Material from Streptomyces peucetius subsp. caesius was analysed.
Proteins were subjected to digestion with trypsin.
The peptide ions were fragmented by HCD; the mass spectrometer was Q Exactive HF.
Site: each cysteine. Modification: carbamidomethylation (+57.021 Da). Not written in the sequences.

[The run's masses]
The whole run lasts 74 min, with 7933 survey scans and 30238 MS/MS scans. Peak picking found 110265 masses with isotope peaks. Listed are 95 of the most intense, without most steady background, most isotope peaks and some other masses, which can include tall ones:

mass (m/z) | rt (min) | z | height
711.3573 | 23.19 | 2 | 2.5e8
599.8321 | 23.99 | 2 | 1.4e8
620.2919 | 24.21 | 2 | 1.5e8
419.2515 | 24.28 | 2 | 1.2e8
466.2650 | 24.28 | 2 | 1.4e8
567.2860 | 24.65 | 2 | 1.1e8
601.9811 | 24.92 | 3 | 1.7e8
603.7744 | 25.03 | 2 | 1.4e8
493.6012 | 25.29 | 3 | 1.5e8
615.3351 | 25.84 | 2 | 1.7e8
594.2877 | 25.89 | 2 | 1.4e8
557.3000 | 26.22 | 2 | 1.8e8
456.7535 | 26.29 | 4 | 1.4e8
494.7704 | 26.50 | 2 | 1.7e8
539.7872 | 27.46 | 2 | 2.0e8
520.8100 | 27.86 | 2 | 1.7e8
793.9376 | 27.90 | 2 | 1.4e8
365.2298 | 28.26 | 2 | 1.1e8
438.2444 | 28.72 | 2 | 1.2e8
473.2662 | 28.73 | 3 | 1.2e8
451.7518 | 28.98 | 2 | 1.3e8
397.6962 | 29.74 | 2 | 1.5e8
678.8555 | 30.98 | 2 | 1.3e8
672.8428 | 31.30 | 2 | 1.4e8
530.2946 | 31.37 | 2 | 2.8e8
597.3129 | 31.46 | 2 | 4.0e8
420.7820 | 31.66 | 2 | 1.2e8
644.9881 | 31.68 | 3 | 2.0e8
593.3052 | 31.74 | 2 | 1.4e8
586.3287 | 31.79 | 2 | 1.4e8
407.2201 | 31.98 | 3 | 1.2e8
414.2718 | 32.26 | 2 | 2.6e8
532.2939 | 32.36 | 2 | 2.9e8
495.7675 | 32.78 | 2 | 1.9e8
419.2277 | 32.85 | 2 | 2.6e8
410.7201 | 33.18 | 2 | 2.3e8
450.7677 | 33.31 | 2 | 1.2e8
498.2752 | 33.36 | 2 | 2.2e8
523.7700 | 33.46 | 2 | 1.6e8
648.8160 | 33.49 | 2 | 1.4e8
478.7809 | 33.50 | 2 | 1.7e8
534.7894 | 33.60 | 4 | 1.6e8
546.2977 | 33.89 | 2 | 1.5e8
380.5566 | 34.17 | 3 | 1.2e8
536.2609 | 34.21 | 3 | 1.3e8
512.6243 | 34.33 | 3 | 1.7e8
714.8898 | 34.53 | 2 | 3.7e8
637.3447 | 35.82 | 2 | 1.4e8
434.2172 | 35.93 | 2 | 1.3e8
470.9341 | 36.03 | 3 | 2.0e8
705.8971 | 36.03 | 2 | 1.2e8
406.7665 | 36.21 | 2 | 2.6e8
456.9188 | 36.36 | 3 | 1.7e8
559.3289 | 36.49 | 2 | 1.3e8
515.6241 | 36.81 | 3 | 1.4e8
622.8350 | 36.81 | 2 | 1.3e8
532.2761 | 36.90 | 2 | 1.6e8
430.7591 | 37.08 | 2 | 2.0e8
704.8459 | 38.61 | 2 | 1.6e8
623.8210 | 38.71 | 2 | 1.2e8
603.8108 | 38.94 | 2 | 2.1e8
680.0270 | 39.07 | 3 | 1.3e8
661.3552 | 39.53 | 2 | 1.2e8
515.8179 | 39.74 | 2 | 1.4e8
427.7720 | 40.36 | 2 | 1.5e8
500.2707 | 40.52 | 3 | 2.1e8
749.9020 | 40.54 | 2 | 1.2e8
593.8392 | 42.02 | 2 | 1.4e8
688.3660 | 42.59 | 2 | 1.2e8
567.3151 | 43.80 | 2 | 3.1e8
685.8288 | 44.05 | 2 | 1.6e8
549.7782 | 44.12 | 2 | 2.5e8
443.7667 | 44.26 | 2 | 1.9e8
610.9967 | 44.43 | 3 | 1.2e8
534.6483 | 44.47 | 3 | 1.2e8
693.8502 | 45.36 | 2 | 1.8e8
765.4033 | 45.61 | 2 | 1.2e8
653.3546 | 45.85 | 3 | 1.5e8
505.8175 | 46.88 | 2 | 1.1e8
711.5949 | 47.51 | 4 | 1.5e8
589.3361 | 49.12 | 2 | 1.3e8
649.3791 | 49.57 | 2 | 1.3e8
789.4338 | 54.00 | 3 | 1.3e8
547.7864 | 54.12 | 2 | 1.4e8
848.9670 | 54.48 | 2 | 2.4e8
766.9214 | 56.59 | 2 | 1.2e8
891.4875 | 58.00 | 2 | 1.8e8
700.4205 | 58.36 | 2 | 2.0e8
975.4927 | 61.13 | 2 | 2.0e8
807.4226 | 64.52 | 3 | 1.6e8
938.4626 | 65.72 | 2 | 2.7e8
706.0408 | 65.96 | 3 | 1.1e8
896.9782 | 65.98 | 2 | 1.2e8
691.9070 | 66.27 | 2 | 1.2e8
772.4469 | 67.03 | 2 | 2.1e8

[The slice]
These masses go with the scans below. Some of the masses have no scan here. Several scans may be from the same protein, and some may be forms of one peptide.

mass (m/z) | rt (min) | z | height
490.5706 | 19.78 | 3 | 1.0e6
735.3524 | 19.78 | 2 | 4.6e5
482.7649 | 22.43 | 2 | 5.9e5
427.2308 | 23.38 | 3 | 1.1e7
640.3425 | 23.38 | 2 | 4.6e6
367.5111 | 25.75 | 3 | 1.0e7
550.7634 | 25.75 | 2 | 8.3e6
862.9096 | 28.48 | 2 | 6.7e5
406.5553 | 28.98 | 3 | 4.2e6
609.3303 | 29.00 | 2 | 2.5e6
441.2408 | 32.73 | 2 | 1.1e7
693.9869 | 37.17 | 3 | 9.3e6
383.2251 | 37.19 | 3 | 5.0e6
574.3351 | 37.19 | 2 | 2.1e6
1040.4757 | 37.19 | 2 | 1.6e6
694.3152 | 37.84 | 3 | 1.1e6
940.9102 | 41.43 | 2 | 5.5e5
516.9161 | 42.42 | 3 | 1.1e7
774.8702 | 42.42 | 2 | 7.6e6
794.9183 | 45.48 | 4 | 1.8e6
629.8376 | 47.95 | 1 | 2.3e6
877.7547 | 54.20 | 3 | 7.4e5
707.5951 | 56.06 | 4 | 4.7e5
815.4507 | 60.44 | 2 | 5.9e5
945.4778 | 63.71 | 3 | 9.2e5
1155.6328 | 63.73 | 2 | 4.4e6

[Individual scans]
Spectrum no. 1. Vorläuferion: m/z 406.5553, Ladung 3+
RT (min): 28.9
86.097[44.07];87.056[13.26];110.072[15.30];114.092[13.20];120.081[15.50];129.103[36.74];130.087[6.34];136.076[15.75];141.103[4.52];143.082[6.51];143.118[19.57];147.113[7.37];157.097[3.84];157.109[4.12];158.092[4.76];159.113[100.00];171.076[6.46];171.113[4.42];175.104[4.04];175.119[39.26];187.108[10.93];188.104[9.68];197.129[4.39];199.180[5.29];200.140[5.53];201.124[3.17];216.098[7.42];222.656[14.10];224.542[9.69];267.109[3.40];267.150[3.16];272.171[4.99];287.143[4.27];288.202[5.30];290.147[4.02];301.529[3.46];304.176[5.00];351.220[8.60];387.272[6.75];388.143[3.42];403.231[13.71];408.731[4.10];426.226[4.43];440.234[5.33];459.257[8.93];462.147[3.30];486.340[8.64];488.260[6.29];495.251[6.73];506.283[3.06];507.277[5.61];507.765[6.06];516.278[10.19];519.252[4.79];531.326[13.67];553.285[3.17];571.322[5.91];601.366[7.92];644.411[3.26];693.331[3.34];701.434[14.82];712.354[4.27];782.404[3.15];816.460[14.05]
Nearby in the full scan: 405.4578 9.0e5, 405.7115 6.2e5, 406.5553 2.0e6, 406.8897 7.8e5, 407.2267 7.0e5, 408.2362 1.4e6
Identified fragments: a2 (159.113), imm. L/I (86.097), y1 (175.119), internal-GL-CO (143.118), y6 (701.434), y7 (816.460), y3 (403.231), y4 (531.326), imm. N (87.056), b2 (187.108), y9++ (516.278), internal-NT-CO (188.104), y8++ (459.257), y6++ (351.220), internal-NT (216.098), y9-NH3++ (507.765), y9-H2O++ (507.277), y1-NH3 (158.092), internal-GL (171.113), y1-H2O (157.109), y7++ (408.731), y2 (290.147), y5 (644.411)
Possible sequences:
  SVNTDGLKLDR (0.99)
Protein: Probable M18 family aminopeptidase 2 (apeB, A0ABY6IBN5)

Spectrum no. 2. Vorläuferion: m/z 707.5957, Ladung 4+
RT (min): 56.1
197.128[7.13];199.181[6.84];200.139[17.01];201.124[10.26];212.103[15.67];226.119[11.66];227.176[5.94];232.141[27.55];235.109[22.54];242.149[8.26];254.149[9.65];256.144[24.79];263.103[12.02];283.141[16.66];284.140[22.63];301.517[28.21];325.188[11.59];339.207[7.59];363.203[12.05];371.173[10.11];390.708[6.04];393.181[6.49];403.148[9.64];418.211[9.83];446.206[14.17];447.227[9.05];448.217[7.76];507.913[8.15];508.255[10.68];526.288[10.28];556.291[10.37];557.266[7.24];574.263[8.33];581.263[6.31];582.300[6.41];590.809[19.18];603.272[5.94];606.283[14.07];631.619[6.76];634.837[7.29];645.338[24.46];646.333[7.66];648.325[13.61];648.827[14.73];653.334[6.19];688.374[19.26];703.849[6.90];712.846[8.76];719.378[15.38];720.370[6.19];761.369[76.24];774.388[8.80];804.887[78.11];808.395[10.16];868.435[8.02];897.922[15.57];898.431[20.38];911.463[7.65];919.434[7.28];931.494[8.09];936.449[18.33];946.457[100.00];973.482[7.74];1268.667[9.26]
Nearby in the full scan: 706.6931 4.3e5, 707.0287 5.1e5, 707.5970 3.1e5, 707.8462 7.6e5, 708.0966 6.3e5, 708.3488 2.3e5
Identified fragments: y15++ (946.457), y13++ (804.887), y12++ (761.369), internal-PW-CO (256.144), b6 (645.338), internal-PW (284.140), internal-AY (235.109), y14++ isotope (898.431), y9++ (590.809), b8 (936.449), b2 (200.139), internal-PNA (283.141), internal-PN (212.103), y14++ (897.922), y10++ isotope (648.827), internal-YPNA (446.206), y10++ (648.325), b3 (363.203), internal-QP (226.119), b9-H2O++ (508.255), b5-H2O (556.291), y8++ (526.288), b7 (808.395), internal-PWS (371.173), y11++ (712.846), internal-PNAYQ (574.263), y12+++ (507.913), y22+++ (919.434), b5-NH3 (557.266), y11-H2O++ (703.849), internal-LL-CO (199.181), y9-NH3++ (582.300), y5 (653.334), internal-LL (227.176)
Possible sequences:
  AKYPNAYQPWSPEDEERLLAMYR (0.99)
Protein: Uncharacterized protein (OGH68_18175, A0ABY6I883)

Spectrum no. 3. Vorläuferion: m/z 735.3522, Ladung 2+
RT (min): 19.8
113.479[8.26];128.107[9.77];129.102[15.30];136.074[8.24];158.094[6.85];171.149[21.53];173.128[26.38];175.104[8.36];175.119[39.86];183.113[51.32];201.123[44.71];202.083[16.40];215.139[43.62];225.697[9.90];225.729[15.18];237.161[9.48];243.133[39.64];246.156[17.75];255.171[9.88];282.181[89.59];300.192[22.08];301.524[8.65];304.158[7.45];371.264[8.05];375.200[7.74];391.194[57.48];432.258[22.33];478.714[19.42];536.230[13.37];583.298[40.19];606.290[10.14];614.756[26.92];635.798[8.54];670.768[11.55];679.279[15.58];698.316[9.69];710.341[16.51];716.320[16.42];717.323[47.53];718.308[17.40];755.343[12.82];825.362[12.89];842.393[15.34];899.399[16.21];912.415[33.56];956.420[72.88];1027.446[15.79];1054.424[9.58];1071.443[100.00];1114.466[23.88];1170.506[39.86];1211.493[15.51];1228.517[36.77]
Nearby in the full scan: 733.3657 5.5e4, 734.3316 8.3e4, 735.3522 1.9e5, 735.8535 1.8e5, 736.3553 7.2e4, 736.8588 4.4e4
Identified fragments: y11 (1071.443), b3-H2O (282.181), y10 (956.420), b2-H2O (183.113), b2 (201.123), y5 (583.298), y1 (175.119), y12 (1170.506), a2 (173.128), b3 (300.192), y10++ (478.714), y2 (246.156), internal-GGS (202.083), y9 (899.399), y11++ (536.230), y7 (755.343), y6 (698.316), y11-NH3 (1054.424), y3 (375.200), y1-NH3 (158.094)
Possible sequences:
  VTVVDGGSGDAHEAR (0.99)

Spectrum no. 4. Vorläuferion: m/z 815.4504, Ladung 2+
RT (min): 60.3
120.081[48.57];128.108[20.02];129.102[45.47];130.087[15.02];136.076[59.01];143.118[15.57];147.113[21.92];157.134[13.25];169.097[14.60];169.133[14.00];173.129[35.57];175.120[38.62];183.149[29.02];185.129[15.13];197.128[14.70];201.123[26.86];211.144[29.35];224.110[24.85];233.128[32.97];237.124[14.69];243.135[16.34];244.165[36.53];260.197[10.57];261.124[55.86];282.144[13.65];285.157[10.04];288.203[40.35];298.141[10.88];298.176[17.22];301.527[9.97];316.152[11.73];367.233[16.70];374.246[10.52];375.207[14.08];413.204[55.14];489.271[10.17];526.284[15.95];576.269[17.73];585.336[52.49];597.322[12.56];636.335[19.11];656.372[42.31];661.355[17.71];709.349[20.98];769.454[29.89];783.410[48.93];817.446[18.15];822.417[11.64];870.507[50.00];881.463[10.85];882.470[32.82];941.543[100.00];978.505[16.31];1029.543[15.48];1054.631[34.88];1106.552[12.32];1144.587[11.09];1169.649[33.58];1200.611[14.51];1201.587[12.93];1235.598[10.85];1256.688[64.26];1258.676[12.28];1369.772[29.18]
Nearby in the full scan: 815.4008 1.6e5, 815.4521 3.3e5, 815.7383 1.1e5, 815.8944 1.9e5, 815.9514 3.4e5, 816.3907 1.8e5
Identified fragments: y9 (941.543), y12 (1256.688), imm. Y (136.076), b2 (261.124), internal-PLSD (413.204), y5 (585.336), y8 (870.507), y6 (656.372), y2 (288.203), y1 (175.120), internal-LS-CO (173.129), y10 (1054.631), y11 (1169.649), a2 (233.128), y7 (769.454), internal-PL (211.144), y13 (1369.772), internal-PL-CO (183.149), internal-LS (201.123), b5 (576.269), internal-PLS (298.176), internal-EL (243.135), internal-PLSDI (526.284), internal-IA (185.129), internal-AP (169.097), internal-IA-CO (157.134), internal-PLSDIA (597.322), internal-LSD (316.152), internal-PAE (298.141)
Possible sequences:
  YPLSDIATLAPAELR (0.99)
Protein: Uncharacterized protein (OGH68_18175, A0ABY6I883)

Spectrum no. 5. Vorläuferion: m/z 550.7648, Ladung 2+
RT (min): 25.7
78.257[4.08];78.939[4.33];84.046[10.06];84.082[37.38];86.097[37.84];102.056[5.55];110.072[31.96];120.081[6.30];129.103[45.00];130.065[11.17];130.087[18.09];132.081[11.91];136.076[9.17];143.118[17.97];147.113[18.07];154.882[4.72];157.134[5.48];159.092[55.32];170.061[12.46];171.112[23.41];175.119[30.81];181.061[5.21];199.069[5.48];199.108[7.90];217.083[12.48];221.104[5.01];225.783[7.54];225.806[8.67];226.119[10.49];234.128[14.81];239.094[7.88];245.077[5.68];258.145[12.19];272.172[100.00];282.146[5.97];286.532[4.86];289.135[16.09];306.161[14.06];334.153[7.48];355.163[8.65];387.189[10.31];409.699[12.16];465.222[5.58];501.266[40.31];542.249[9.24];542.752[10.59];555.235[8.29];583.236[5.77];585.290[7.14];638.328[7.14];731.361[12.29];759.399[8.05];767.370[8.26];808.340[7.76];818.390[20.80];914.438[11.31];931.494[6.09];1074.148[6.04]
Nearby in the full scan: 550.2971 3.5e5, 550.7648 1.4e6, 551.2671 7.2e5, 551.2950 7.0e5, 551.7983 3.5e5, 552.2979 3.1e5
Identified fragments: imm. W (159.092), y1-H2O (129.103), y4 (501.266), imm. K-NH3 (84.082), imm. H (110.072), y1-NH3 (130.087), y1 (147.113), a2 (306.161), y2-H2O (258.145), y7 (914.438), parent-NH3++ isotope (542.752), y3-NH3 (387.189), imm. E-H2O (84.046), parent-NH3++ (542.249), internal-PQE (355.163), y6 (767.370), b6-NH3 (808.340), b2 (334.153), y5 (638.328), imm. F (120.081), imm. E (102.056)
Possible sequences:
  WFEHPQEK (0.99)

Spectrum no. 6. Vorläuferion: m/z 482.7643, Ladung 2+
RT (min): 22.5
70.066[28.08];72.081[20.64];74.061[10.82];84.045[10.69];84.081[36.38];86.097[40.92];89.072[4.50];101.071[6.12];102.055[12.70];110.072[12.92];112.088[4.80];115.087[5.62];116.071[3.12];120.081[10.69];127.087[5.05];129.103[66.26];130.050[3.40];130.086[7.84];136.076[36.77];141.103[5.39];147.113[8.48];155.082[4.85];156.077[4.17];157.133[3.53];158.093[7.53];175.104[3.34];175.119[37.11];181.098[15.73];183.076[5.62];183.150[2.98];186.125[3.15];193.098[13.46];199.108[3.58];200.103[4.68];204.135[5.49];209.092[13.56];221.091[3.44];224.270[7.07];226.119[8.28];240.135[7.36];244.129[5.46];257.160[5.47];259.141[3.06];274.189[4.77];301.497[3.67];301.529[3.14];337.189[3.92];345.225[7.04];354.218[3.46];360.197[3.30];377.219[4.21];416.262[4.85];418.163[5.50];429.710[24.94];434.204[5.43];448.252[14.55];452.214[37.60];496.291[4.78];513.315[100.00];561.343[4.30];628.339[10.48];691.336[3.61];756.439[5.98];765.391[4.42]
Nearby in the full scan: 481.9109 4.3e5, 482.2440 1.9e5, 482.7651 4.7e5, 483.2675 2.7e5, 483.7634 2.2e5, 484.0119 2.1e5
Identified fragments: y5 (513.315), b4 (452.214), y1 (175.119), imm. K-NH3 (84.081), imm. P (70.066), imm. V (72.081), a2 (181.098), b2 (209.092), a1 (84.045), y6 (628.339), y1-NH3 (158.093), internal-PAA (240.135), y3 (345.225), imm. Q (101.071), y7 (756.439), y5++ (257.160), internal-KD (244.129), b4-H2O (434.204), y4 (416.262), imm. R-NH3 (112.088), y5-NH3 (496.291), y2 (274.189), b3 (337.189), b7 (691.336)
Possible sequences:
  (pyro)-QPKDPAAVR (0.99)
Protein: Uncharacterized protein (OGH68_18175, A0ABY6I883)

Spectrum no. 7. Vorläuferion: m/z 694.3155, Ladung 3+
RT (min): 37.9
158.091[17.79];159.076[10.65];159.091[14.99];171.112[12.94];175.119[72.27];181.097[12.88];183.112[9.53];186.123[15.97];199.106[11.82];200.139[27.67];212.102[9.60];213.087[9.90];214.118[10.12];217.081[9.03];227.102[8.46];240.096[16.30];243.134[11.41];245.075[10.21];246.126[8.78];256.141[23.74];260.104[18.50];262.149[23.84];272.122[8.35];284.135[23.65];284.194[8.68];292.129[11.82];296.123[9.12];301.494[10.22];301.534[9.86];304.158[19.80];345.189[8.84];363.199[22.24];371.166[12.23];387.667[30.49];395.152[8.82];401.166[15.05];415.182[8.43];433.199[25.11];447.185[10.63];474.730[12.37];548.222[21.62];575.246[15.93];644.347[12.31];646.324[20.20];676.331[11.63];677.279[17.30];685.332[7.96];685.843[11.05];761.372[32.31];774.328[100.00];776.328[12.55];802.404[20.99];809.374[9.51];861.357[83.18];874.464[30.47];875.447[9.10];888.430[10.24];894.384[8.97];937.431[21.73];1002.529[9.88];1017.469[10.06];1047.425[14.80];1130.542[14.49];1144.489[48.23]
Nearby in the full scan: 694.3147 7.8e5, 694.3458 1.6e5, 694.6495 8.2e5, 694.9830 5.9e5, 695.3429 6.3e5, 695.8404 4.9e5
Identified fragments: y6 (774.328), y7 (861.357), y1 (175.119), y9 (1144.489), y6++ (387.667), b2 (200.139), y3 (433.199), b3 (363.199), b8 (937.431), y4 (548.222), b6 (646.324), y2 (304.158), y1-NH3 (158.091), y5 (677.279), internal-PN(deam)AYQ (575.246), imm. W (159.091), y8 (1047.425), internal-PE-CO (199.106), internal-YQ (292.129), internal-YPN(deam)A (447.185), internal-ED (245.075), b9-NH3 (1017.469), internal-PN(deam) (213.087), b2-NH3 (183.112), b7 (809.374), internal-ED-CO (217.081), b3-H2O (345.189), internal-PE (227.102)
Possible sequences:
  AKYPN(deam)AYQPWSPEDEER (0.95)
Protein: Uncharacterized protein (OGH68_18175, A0ABY6I883)

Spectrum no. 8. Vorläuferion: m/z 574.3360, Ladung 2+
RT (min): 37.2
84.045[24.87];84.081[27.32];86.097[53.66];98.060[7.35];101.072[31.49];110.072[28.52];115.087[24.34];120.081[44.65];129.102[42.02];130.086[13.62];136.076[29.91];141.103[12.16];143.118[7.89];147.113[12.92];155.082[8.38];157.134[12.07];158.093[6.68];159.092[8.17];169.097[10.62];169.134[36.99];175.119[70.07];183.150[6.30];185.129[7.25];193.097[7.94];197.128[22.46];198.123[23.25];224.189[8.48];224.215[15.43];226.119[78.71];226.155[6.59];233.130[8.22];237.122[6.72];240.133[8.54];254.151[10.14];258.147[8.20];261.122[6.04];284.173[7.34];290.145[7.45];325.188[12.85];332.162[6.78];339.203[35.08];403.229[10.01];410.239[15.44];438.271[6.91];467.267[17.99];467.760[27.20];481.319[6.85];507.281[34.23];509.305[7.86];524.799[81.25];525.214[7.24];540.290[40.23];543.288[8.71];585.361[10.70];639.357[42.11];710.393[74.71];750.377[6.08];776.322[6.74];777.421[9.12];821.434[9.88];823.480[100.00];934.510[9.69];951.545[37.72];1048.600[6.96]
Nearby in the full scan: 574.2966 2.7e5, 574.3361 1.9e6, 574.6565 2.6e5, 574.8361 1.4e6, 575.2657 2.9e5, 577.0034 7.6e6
Identified fragments: y7 (823.480), y9++ (524.799), internal-PQ (226.119), y6 (710.393), y1 (175.119), imm. L/I (86.097), y5 (639.357), y4 (540.290), y8 (951.545), a2 (169.134), internal-PQL (339.203), imm. Q (101.072), imm. H (110.072), y8-NH3++ (467.760), imm. Q-NH3 (84.045), internal-PQ-CO (198.123), b2 (197.128), y8-H2O++ (467.267), internal-PQLA (410.239), b3 (325.188), internal-LA-CO (157.134), y3 (403.229), y8-NH3 (934.510), b5 (509.305), y2 (290.145), internal-LA (185.129), y9 (1048.600), b4 (438.271), y1-NH3 (158.093)
Possible sequences:
  VPQLAVHLDR (0.99)
Protein: Probable M18 family aminopeptidase 2 (apeB, A0ABY6IBN5)

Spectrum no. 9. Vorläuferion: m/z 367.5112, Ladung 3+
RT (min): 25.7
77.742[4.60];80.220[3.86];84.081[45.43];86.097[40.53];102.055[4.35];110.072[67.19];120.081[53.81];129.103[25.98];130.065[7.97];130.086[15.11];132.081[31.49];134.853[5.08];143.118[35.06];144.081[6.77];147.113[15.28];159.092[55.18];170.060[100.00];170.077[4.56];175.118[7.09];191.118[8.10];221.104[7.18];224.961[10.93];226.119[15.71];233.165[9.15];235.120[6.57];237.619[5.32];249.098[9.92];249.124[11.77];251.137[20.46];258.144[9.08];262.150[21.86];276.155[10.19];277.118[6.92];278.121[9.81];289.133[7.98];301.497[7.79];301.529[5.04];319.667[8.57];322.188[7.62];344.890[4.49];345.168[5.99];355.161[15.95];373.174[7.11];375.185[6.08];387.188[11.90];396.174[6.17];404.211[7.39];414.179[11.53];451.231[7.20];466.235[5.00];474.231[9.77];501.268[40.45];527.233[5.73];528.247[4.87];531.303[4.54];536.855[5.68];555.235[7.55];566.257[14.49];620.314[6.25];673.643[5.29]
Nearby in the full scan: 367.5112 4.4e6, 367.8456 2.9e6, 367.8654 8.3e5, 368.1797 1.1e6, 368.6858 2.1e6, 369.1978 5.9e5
Identified fragments: imm. H (110.072), imm. W (159.092), imm. F (120.081), imm. K-NH3 (84.081), y4 (501.268), y1-H2O (129.103), y4++ (251.137), internal-PQE (355.161), y1 (147.113), y1-NH3 (130.086), y3-NH3 (387.188), internal-FEH (414.179), y2 (276.155), y2-H2O (258.144), y5++ (319.667), y3 (404.211), y5-H2O (620.314), y6-H2O++ (375.185), imm. E (102.055)
Possible sequences:
  WFEHPQEK (0.99)

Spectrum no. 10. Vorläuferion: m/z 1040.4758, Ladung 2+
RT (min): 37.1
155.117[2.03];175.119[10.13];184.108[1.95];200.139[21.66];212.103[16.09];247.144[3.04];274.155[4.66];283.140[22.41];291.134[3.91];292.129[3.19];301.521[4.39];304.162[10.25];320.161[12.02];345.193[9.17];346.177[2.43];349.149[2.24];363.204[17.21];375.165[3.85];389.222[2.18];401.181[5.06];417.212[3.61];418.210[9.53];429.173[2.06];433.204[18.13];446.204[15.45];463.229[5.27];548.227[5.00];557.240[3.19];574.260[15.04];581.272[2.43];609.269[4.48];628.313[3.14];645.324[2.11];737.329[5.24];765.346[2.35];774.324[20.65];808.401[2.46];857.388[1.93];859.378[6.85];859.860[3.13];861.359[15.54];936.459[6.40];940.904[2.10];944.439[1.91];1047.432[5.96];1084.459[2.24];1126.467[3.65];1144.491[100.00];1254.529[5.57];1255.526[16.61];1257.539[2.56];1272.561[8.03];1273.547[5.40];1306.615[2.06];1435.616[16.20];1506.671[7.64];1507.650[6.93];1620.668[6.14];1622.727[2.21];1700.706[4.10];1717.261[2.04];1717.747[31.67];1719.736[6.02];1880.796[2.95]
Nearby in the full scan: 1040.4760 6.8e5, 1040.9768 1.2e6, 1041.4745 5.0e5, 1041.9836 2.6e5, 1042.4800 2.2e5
Compared with scan 7, this peptide measures about 0.99 Da lighter. Recurring here: scan 7's y1, y2, y3, y4, y6, y7, y8 and y9. Shifted by that mass: that scan's b6 to 645.324, b7 to 808.401, b8 to 936.459.
Identified fragments: y9 (1144.491), y14 (1717.747), internal-PNA (283.140), b2 (200.139), y6 (774.324), y3 (433.204), b3 (363.204), y10-NH3 (1255.526), y11 (1435.616), internal-PN (212.103), y7 (861.359), internal-YPNA (446.204), internal-PNAYQ (574.260), y2 (304.162), y1 (175.119), b3-H2O (345.193), y10 (1272.561), y12 (1506.671), y14++ (859.378), b8 (936.459), y13 (1620.668), y8 (1047.432), y10-H2O (1254.529), y4 (548.227), y14-NH3 (1700.706), internal-YPN (375.165), y9-H2O (1126.467), internal-YQ (292.129), b6-NH3 (628.313), y15 (1880.796), b7 (808.401), b3-NH3 (346.177), internal-NAY (349.149), internal-KYP (389.222), b6 (645.324), y15++ (940.904), b11 (1306.615), internal-PN-CO (184.108)
Possible sequences:
  AKYPNAYQPWSPEDEER (0.99)
Protein: Uncharacterized protein (OGH68_18175, A0ABY6I883)

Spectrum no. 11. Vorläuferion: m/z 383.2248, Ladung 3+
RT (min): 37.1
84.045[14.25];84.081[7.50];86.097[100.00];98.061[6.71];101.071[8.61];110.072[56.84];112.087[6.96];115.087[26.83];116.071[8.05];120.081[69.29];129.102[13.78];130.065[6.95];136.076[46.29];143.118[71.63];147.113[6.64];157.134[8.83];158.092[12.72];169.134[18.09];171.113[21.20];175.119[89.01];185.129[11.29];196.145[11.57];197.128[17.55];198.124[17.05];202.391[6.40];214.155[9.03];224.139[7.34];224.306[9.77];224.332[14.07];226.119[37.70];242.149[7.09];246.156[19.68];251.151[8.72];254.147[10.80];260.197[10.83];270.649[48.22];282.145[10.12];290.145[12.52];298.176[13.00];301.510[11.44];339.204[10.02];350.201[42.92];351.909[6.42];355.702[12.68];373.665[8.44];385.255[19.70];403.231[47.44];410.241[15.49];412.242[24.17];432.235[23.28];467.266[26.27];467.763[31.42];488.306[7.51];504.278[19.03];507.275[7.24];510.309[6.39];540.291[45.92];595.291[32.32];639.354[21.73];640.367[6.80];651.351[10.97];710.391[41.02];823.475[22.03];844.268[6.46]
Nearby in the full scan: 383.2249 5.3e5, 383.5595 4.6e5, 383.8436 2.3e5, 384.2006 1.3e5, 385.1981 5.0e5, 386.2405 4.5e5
Same neutral mass as scan 8, at another charge and at about the same time. Recurring here: that scan's b2, y1, y2, y3, y4, y5, y6 and y7.
Identified fragments: imm. L/I (86.097), y1 (175.119), internal-AV-CO (143.118), imm. H (110.072), y4++ (270.649), y3 (403.231), y4 (540.291), y9+++ (350.201), y6 (710.391), internal-PQ (226.119), y8-NH3++ (467.763), y8-H2O++ (467.266), y7++ (412.242), y7 (823.475), y5 (639.354), internal-AV (171.113), a2 (169.134), b2 (197.128), internal-PQ-CO (198.124), internal-PQLA (410.241), imm. Q-NH3 (84.045), y1-NH3 (158.092), y6++ (355.702), y2 (290.145), internal-LA (185.129), internal-PQL (339.204), internal-QL-CO (214.155), internal-LA-CO (157.134), internal-HL (251.151), imm. Q (101.071), internal-QL (242.149), imm. R-NH3 (112.087)
Possible sequences:
  VPQLAVHLDR (0.99)
Protein: Probable M18 family aminopeptidase 2 (apeB, A0ABY6IBN5)

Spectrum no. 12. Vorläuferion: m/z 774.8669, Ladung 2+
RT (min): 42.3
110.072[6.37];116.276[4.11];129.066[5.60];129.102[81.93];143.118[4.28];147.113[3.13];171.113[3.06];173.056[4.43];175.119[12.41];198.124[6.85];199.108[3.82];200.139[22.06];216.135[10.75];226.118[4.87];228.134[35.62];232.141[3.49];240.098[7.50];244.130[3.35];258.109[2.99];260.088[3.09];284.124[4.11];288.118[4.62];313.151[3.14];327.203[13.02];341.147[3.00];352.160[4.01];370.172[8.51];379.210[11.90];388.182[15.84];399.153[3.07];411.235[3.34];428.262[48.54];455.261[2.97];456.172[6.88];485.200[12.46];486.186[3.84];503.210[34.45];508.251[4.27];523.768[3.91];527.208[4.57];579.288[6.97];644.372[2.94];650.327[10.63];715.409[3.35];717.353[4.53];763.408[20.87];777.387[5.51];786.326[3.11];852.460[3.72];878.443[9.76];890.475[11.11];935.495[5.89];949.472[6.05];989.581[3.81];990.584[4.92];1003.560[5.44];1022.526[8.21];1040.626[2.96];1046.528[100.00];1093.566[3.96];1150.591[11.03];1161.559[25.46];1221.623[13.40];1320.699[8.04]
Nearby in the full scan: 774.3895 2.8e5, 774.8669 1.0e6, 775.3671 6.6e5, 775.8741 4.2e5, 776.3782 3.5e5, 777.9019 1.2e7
Identified fragments: y10 (1046.528), b5 (503.210), y11 (1161.559), y7 (763.408), b4 (388.182), b5-H2O (485.200), y1 (175.119), y3 (379.210), internal-SK (216.135), y6 (650.327), y8 (878.443), b4-H2O (370.172), y5 (579.288), internal-SK-H2O (198.124), y9 (949.472), y14++ (717.353), b2 (173.056), y4 (508.251), internal-DPA (284.124), y10++ (523.768), b5-NH3 (486.186), y2 (232.141), internal-KD (244.130), b8 (786.326), b3 (260.088), internal-DPAD (399.153)
Possible sequences:
  DGSKDPADLAAEFGR (0.99)
Protein: Uncharacterized protein (OGH68_18175, A0ABY6I883)

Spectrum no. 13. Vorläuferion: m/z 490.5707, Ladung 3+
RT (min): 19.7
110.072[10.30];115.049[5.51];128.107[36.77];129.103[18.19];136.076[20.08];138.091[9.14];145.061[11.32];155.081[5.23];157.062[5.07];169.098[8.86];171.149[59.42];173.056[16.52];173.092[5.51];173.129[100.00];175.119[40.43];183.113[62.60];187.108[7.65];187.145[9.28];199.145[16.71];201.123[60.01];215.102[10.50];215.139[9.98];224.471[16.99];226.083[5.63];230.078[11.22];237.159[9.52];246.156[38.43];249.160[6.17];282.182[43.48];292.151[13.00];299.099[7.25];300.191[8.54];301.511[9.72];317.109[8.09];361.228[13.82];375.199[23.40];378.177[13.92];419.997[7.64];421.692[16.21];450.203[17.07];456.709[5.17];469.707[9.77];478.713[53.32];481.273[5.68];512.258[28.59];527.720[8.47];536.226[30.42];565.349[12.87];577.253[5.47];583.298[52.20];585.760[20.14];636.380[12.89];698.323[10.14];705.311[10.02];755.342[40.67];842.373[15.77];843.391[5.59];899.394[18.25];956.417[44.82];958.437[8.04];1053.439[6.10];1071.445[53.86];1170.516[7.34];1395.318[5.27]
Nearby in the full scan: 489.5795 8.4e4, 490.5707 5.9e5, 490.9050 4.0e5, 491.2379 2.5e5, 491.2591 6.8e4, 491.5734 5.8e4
The same neutral mass as scan 3, at another charge and at about the same time. The peaks in common include scan 3's y6, y7, y9, y10, y10++, y11, y11++ and y12.
Identified fragments: a2 (173.129), b2-H2O (183.113), b2 (201.123), internal-VV-CO (171.149), y11 (1071.445), y10++ (478.713), y5 (583.298), y10 (956.417), b3-H2O (282.182), y7 (755.342), y1 (175.119), y2 (246.156), y11++ (536.226), y4 (512.258), y3 (375.199), y12++ (585.760), y9 (899.394), y9++ (450.203), internal-VV (199.145), internal-DG (173.056), y8++ (421.692), y8 (842.373), y7++ (378.177), y5++ (292.151), internal-GS (145.061), internal-DGG (230.078), internal-VD (215.102), imm. H (110.072), y6 (698.323), y10-H2O++ (469.707), b3 (300.191), internal-DGGS (317.109), internal-VD-CO (187.108), y12 (1170.516), y11-H2O (1053.439), internal-GG (115.049), y12-NH3++ (577.253)
Possible sequences:
  VTVVDGGSGDAHEAR (0.99)

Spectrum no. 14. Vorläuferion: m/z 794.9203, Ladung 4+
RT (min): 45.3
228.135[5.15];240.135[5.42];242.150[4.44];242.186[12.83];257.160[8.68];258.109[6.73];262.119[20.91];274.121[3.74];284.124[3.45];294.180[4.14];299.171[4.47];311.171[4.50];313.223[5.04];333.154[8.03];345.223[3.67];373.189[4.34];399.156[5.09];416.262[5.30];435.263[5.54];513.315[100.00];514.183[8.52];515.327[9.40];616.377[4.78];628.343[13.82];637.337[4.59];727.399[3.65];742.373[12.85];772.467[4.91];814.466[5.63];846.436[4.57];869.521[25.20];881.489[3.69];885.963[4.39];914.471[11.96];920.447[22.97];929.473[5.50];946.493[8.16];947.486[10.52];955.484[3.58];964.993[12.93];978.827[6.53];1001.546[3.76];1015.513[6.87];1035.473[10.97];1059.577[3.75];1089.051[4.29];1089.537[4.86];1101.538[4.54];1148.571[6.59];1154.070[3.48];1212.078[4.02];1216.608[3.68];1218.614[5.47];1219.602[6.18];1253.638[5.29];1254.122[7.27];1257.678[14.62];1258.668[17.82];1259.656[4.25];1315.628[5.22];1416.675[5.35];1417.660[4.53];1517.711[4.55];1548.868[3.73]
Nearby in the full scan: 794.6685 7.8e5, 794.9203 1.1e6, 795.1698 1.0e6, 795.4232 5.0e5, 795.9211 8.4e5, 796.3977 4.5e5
Identified fragments: y5 (513.315), internal-GGF (262.119), y6 (628.343), y19++ (964.993), b2 (242.186), y18++ (914.471), y5++ (257.160), y20++ (1015.513), y29+++ (978.827), y9 (929.473), internal-PAA (240.135), y4 (416.262), b3 (313.223), internal-AAV (242.150), y17++ (885.963), y21++ (1089.051), b24-NH3++ (1216.608), y3 (345.223), y7 (727.399), internal-DPA (284.124)
Possible sequences:
  LKAAASKAEEFTTGGFRPVIGDDSVDPAAVR selected as M+1 (0.99)

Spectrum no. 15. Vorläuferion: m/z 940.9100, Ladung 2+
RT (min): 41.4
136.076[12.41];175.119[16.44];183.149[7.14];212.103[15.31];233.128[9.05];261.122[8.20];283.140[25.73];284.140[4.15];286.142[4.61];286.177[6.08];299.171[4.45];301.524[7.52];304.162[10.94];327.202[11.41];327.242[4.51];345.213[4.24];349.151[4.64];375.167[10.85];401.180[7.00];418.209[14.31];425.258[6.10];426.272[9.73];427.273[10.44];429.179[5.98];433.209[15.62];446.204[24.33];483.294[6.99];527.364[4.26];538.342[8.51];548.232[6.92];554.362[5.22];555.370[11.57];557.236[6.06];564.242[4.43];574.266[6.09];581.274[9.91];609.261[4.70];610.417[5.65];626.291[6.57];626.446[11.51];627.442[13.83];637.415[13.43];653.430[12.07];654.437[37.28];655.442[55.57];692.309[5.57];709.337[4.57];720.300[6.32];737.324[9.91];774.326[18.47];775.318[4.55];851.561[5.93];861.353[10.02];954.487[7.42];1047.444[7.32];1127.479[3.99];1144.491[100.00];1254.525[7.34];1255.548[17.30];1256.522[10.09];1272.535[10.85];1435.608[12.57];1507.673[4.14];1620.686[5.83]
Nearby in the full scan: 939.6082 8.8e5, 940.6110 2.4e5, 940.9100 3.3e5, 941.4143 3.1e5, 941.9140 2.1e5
Relative to scan 10, this peptide measures about 199.13 Da lighter. The peaks in common include that scan's y4, y6, y7, y8, y9, y10, y11 and y13. Moved by the same mass: scan 10's b6 to 446.204 (b4 here), b7 to 609.261 (b5 here), b8 to 737.324 (b6 here).
Identified fragments: y9 (1144.491), internal-PNA (283.140), b4 (446.204), y6 (774.326), y1 (175.119), y3 (433.209), internal-PN (212.103), a4 (418.209), y11 (1435.608), imm. Y (136.076), y2 (304.162), y10 (1272.535), b3 (375.167), y7 (861.353), a5 (581.274), b6 (737.324), a2 (233.128), b2 (261.122), y10-H2O (1254.525), y8 (1047.444), y4 (548.232), b6-NH3 (720.300), b4-NH3 (429.179), y13 (1620.686), b5 (609.261), internal-NAY (349.151), y9-NH3++ (564.242), internal-PW (284.140), y9-NH3 (1127.479)
Possible sequences:
  YPNAYQPWSPEDEER (0.99)
Protein: Uncharacterized protein (OGH68_18175, A0ABY6I883)

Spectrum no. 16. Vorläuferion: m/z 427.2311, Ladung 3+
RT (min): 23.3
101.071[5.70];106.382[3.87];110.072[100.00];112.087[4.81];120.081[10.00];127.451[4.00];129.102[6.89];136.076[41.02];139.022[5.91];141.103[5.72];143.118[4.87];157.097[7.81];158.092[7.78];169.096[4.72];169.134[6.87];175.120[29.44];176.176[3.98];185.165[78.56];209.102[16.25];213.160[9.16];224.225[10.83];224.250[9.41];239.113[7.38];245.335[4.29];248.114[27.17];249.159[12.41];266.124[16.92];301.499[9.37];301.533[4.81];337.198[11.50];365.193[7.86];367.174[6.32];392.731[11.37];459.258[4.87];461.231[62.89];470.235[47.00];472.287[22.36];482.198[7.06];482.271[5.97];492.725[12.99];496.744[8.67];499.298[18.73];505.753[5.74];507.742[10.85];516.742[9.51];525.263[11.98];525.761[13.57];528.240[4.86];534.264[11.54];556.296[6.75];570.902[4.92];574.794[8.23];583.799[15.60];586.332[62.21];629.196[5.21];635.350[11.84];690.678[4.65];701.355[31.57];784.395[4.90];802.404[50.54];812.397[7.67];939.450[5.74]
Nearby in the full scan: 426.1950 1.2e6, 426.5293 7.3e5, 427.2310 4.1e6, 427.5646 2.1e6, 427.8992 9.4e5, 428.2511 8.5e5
Identified fragments: imm. H (110.072), a2 (185.165), y8-H2O++ (461.231), y5 (586.332), y7 (802.404), y8++ (470.235), y6 (701.355), y1 (175.120), y4 (499.298), internal-GAH (266.124), internal-AH (209.102), y11++ (583.799), y10-H2O++ isotope (525.761), y10-H2O++ (525.263), y10++ (534.264), b2 (213.160), b10++ (496.744), y11-H2O++ (574.794), internal-VGAH (365.193), internal-VG (157.097), y1-NH3 (158.092), internal-HT (239.113), internal-VG-CO (129.102), internal-GAHT (367.174), y4-NH3 (482.271), y9++ (505.753), y8 (939.450), y7-H2O (784.395), imm. R-NH3 (112.087)
Possible sequences:
  IVGAHTDSPNLR (0.99)
Protein: Probable M18 family aminopeptidase 2 (apeB, A0ABY6IBN5)

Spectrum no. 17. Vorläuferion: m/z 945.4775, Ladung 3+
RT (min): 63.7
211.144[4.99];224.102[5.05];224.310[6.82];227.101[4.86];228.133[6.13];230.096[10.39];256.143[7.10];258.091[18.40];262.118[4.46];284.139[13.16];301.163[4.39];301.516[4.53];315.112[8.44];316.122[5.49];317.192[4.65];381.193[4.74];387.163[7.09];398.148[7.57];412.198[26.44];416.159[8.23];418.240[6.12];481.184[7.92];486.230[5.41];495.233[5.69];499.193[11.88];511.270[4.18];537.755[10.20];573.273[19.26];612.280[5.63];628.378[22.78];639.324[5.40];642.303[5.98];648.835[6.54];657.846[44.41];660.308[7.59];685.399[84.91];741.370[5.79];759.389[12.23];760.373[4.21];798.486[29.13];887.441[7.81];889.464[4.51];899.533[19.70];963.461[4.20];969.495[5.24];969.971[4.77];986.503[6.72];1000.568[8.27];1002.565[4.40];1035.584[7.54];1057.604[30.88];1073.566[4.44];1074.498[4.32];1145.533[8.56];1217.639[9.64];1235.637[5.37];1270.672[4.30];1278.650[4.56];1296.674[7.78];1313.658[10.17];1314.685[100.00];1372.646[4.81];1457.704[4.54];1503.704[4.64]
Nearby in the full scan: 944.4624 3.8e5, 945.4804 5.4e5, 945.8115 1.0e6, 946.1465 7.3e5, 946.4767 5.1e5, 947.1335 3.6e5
Identified fragments: y13 (1314.685), y7 (685.399), y13++ (657.846), y11 (1057.604), y8 (798.486), internal-PWQ (412.198), y6 (628.378), y9 (899.533), internal-PC (258.091), internal-PW (284.139), internal-PC-CO (230.096), y12 (1217.639), internal-PCG (315.112), y10 (1000.568), internal-PCGT (416.159), b8 (887.441), y13-H2O (1296.674), internal-PW-CO (256.143), internal-SNNA (387.163), b9 (986.503), y13-H2O++ (648.835), b3 (228.133), y4 (418.240), b6 (639.324), b9-NH3 (969.495), internal-PI (211.144), b13 (1372.646), y3 (317.192), b5 (511.270)
Possible sequences:
  AGVPWQTFVSNNAM(ox)PCGTTIGPITAAR selected as M+1 (0.85)
  something unlisted (0.15)
Protein: Probable M18 family aminopeptidase 2 (apeB, A0ABY6IBN5)

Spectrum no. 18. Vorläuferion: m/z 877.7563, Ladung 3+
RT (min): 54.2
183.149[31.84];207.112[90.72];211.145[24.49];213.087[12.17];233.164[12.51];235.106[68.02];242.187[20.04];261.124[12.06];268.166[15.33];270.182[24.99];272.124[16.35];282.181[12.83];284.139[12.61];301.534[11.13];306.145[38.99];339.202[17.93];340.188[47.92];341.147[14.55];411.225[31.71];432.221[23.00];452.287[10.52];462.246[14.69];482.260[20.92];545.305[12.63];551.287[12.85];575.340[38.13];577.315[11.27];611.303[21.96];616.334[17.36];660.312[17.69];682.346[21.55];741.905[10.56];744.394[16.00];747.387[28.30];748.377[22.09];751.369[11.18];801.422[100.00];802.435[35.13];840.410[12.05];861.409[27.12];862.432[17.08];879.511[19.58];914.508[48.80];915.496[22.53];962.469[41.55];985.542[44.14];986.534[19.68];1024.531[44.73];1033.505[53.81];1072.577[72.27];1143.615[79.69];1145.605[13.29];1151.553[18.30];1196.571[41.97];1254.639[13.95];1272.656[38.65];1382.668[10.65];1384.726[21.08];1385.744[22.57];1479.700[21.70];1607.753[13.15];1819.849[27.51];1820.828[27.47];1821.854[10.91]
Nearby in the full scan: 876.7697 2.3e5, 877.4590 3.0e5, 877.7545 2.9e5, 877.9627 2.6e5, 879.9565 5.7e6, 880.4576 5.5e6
Identified fragments: a2 (207.112), b2 (235.106), y9 (1033.505), y10 (1196.571), y8 (962.469), b3 (306.145), y4 (575.340), y6 (747.387), y15 (1819.849), y7 (861.409), y12 (1479.700), b11 (1151.553), y3 (462.246), internal-PDQ (341.147), y13 (1607.753), y11 (1382.668)
Possible sequences:
  YAAASLPHPDQPWYATNGDIWTR selected as M+1 (0.99)

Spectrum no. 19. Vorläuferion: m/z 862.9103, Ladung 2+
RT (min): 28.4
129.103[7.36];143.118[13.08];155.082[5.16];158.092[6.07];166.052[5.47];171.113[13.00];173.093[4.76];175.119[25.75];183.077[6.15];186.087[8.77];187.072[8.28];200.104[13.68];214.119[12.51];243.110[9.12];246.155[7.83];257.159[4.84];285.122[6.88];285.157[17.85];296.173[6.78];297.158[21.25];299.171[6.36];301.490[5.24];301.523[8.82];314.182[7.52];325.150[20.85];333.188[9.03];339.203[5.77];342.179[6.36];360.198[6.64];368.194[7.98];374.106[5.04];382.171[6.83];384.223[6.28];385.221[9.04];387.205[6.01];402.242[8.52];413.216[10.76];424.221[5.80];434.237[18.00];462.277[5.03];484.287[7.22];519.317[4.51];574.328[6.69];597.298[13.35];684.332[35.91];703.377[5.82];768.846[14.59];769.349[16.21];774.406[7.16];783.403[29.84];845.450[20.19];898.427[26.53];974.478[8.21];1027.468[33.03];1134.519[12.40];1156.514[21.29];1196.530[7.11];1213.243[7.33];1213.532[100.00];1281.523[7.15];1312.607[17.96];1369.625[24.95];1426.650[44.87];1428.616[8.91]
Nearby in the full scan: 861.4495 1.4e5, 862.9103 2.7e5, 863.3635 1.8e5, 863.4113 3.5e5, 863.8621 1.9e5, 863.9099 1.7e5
Identified fragments: y11 (1213.532), y14 (1426.650), y6 (684.332), y9 (1027.468), y7 (783.403), y8 (898.427), y1 (175.119), y13 (1369.625), y10 (1156.514), y4 (434.237), y12 (1312.607), y15-NH3++ (769.349), y15-H2O++ (768.846), internal-AQ (200.104), y5 (597.298), a2 (143.118), b2 (171.113), internal-GGV (214.119), b5 (413.216), internal-QGG (243.110), a5 (385.221), y3 (333.188), internal-QG (186.087), internal-GE (187.072), y2 (246.155), internal-QGGV (342.179), b3 (299.171), y1-NH3 (158.092)
Possible sequences:
  VAQGGVGEEDVSYTSAR (0.99)

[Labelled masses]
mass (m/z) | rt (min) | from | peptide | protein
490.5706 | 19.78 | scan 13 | VTVVDGGSGDAHEAR | -
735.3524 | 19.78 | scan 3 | VTVVDGGSGDAHEAR | -
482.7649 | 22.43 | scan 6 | (pyro)-QPKDPAAVR | Uncharacterized protein (A0ABY6I883)
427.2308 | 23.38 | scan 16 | IVGAHTDSPNLR | apeB
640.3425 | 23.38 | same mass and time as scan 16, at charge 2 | IVGAHTDSPNLR | apeB
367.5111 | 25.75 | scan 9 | WFEHPQEK | -
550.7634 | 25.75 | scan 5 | WFEHPQEK | -
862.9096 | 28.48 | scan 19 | VAQGGVGEEDVSYTSAR | -
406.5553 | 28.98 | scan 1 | SVNTDGLKLDR | apeB
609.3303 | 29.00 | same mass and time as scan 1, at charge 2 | SVNTDGLKLDR | apeB
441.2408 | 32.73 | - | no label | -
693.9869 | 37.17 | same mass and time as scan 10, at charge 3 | AKYPNAYQPWSPEDEER | Uncharacterized protein (A0ABY6I883)
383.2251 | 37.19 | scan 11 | VPQLAVHLDR | apeB
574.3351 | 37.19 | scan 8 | VPQLAVHLDR | apeB
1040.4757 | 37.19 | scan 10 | AKYPNAYQPWSPEDEER | Uncharacterized protein (A0ABY6I883)
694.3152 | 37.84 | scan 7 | AKYPN(deam)AYQPWSPEDEER | Uncharacterized protein (A0ABY6I883)
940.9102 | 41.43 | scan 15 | YPNAYQPWSPEDEER | Uncharacterized protein (A0ABY6I883)
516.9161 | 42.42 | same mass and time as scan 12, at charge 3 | DGSKDPADLAAEFGR | Uncharacterized protein (A0ABY6I883)
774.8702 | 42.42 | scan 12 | DGSKDPADLAAEFGR | Uncharacterized protein (A0ABY6I883)
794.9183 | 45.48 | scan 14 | LKAAASKAEEFTTGGFRPVIGDDSVDPAAVR selected as M+1 | -
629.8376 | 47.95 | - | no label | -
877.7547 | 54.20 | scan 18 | YAAASLPHPDQPWYATNGDIWTR selected as M+1 | -
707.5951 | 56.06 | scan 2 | AKYPNAYQPWSPEDEERLLAMYR | Uncharacterized protein (A0ABY6I883)
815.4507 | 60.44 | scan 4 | YPLSDIATLAPAELR | Uncharacterized protein (A0ABY6I883)
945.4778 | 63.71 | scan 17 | AGVPWQTFVSNNAM(ox)PCGTTIGPITAAR selected as M+1 | apeB
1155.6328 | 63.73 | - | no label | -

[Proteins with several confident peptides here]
- Scans 1, 8, 11, 16 and 17: 4 peptides of Probable M18 family aminopeptidase 2 (apeB, A0ABY6IBN5). These scans cover residues 83-94, 152-172 and 365-391 of its 431 residues.
- Scans 2, 4, 6, 7, 10, 12 and 15: 6 peptides of Uncharacterized protein (OGH68_18175, A0ABY6I883). These scans cover residues 57-71 and 76-122 of its 147 residues.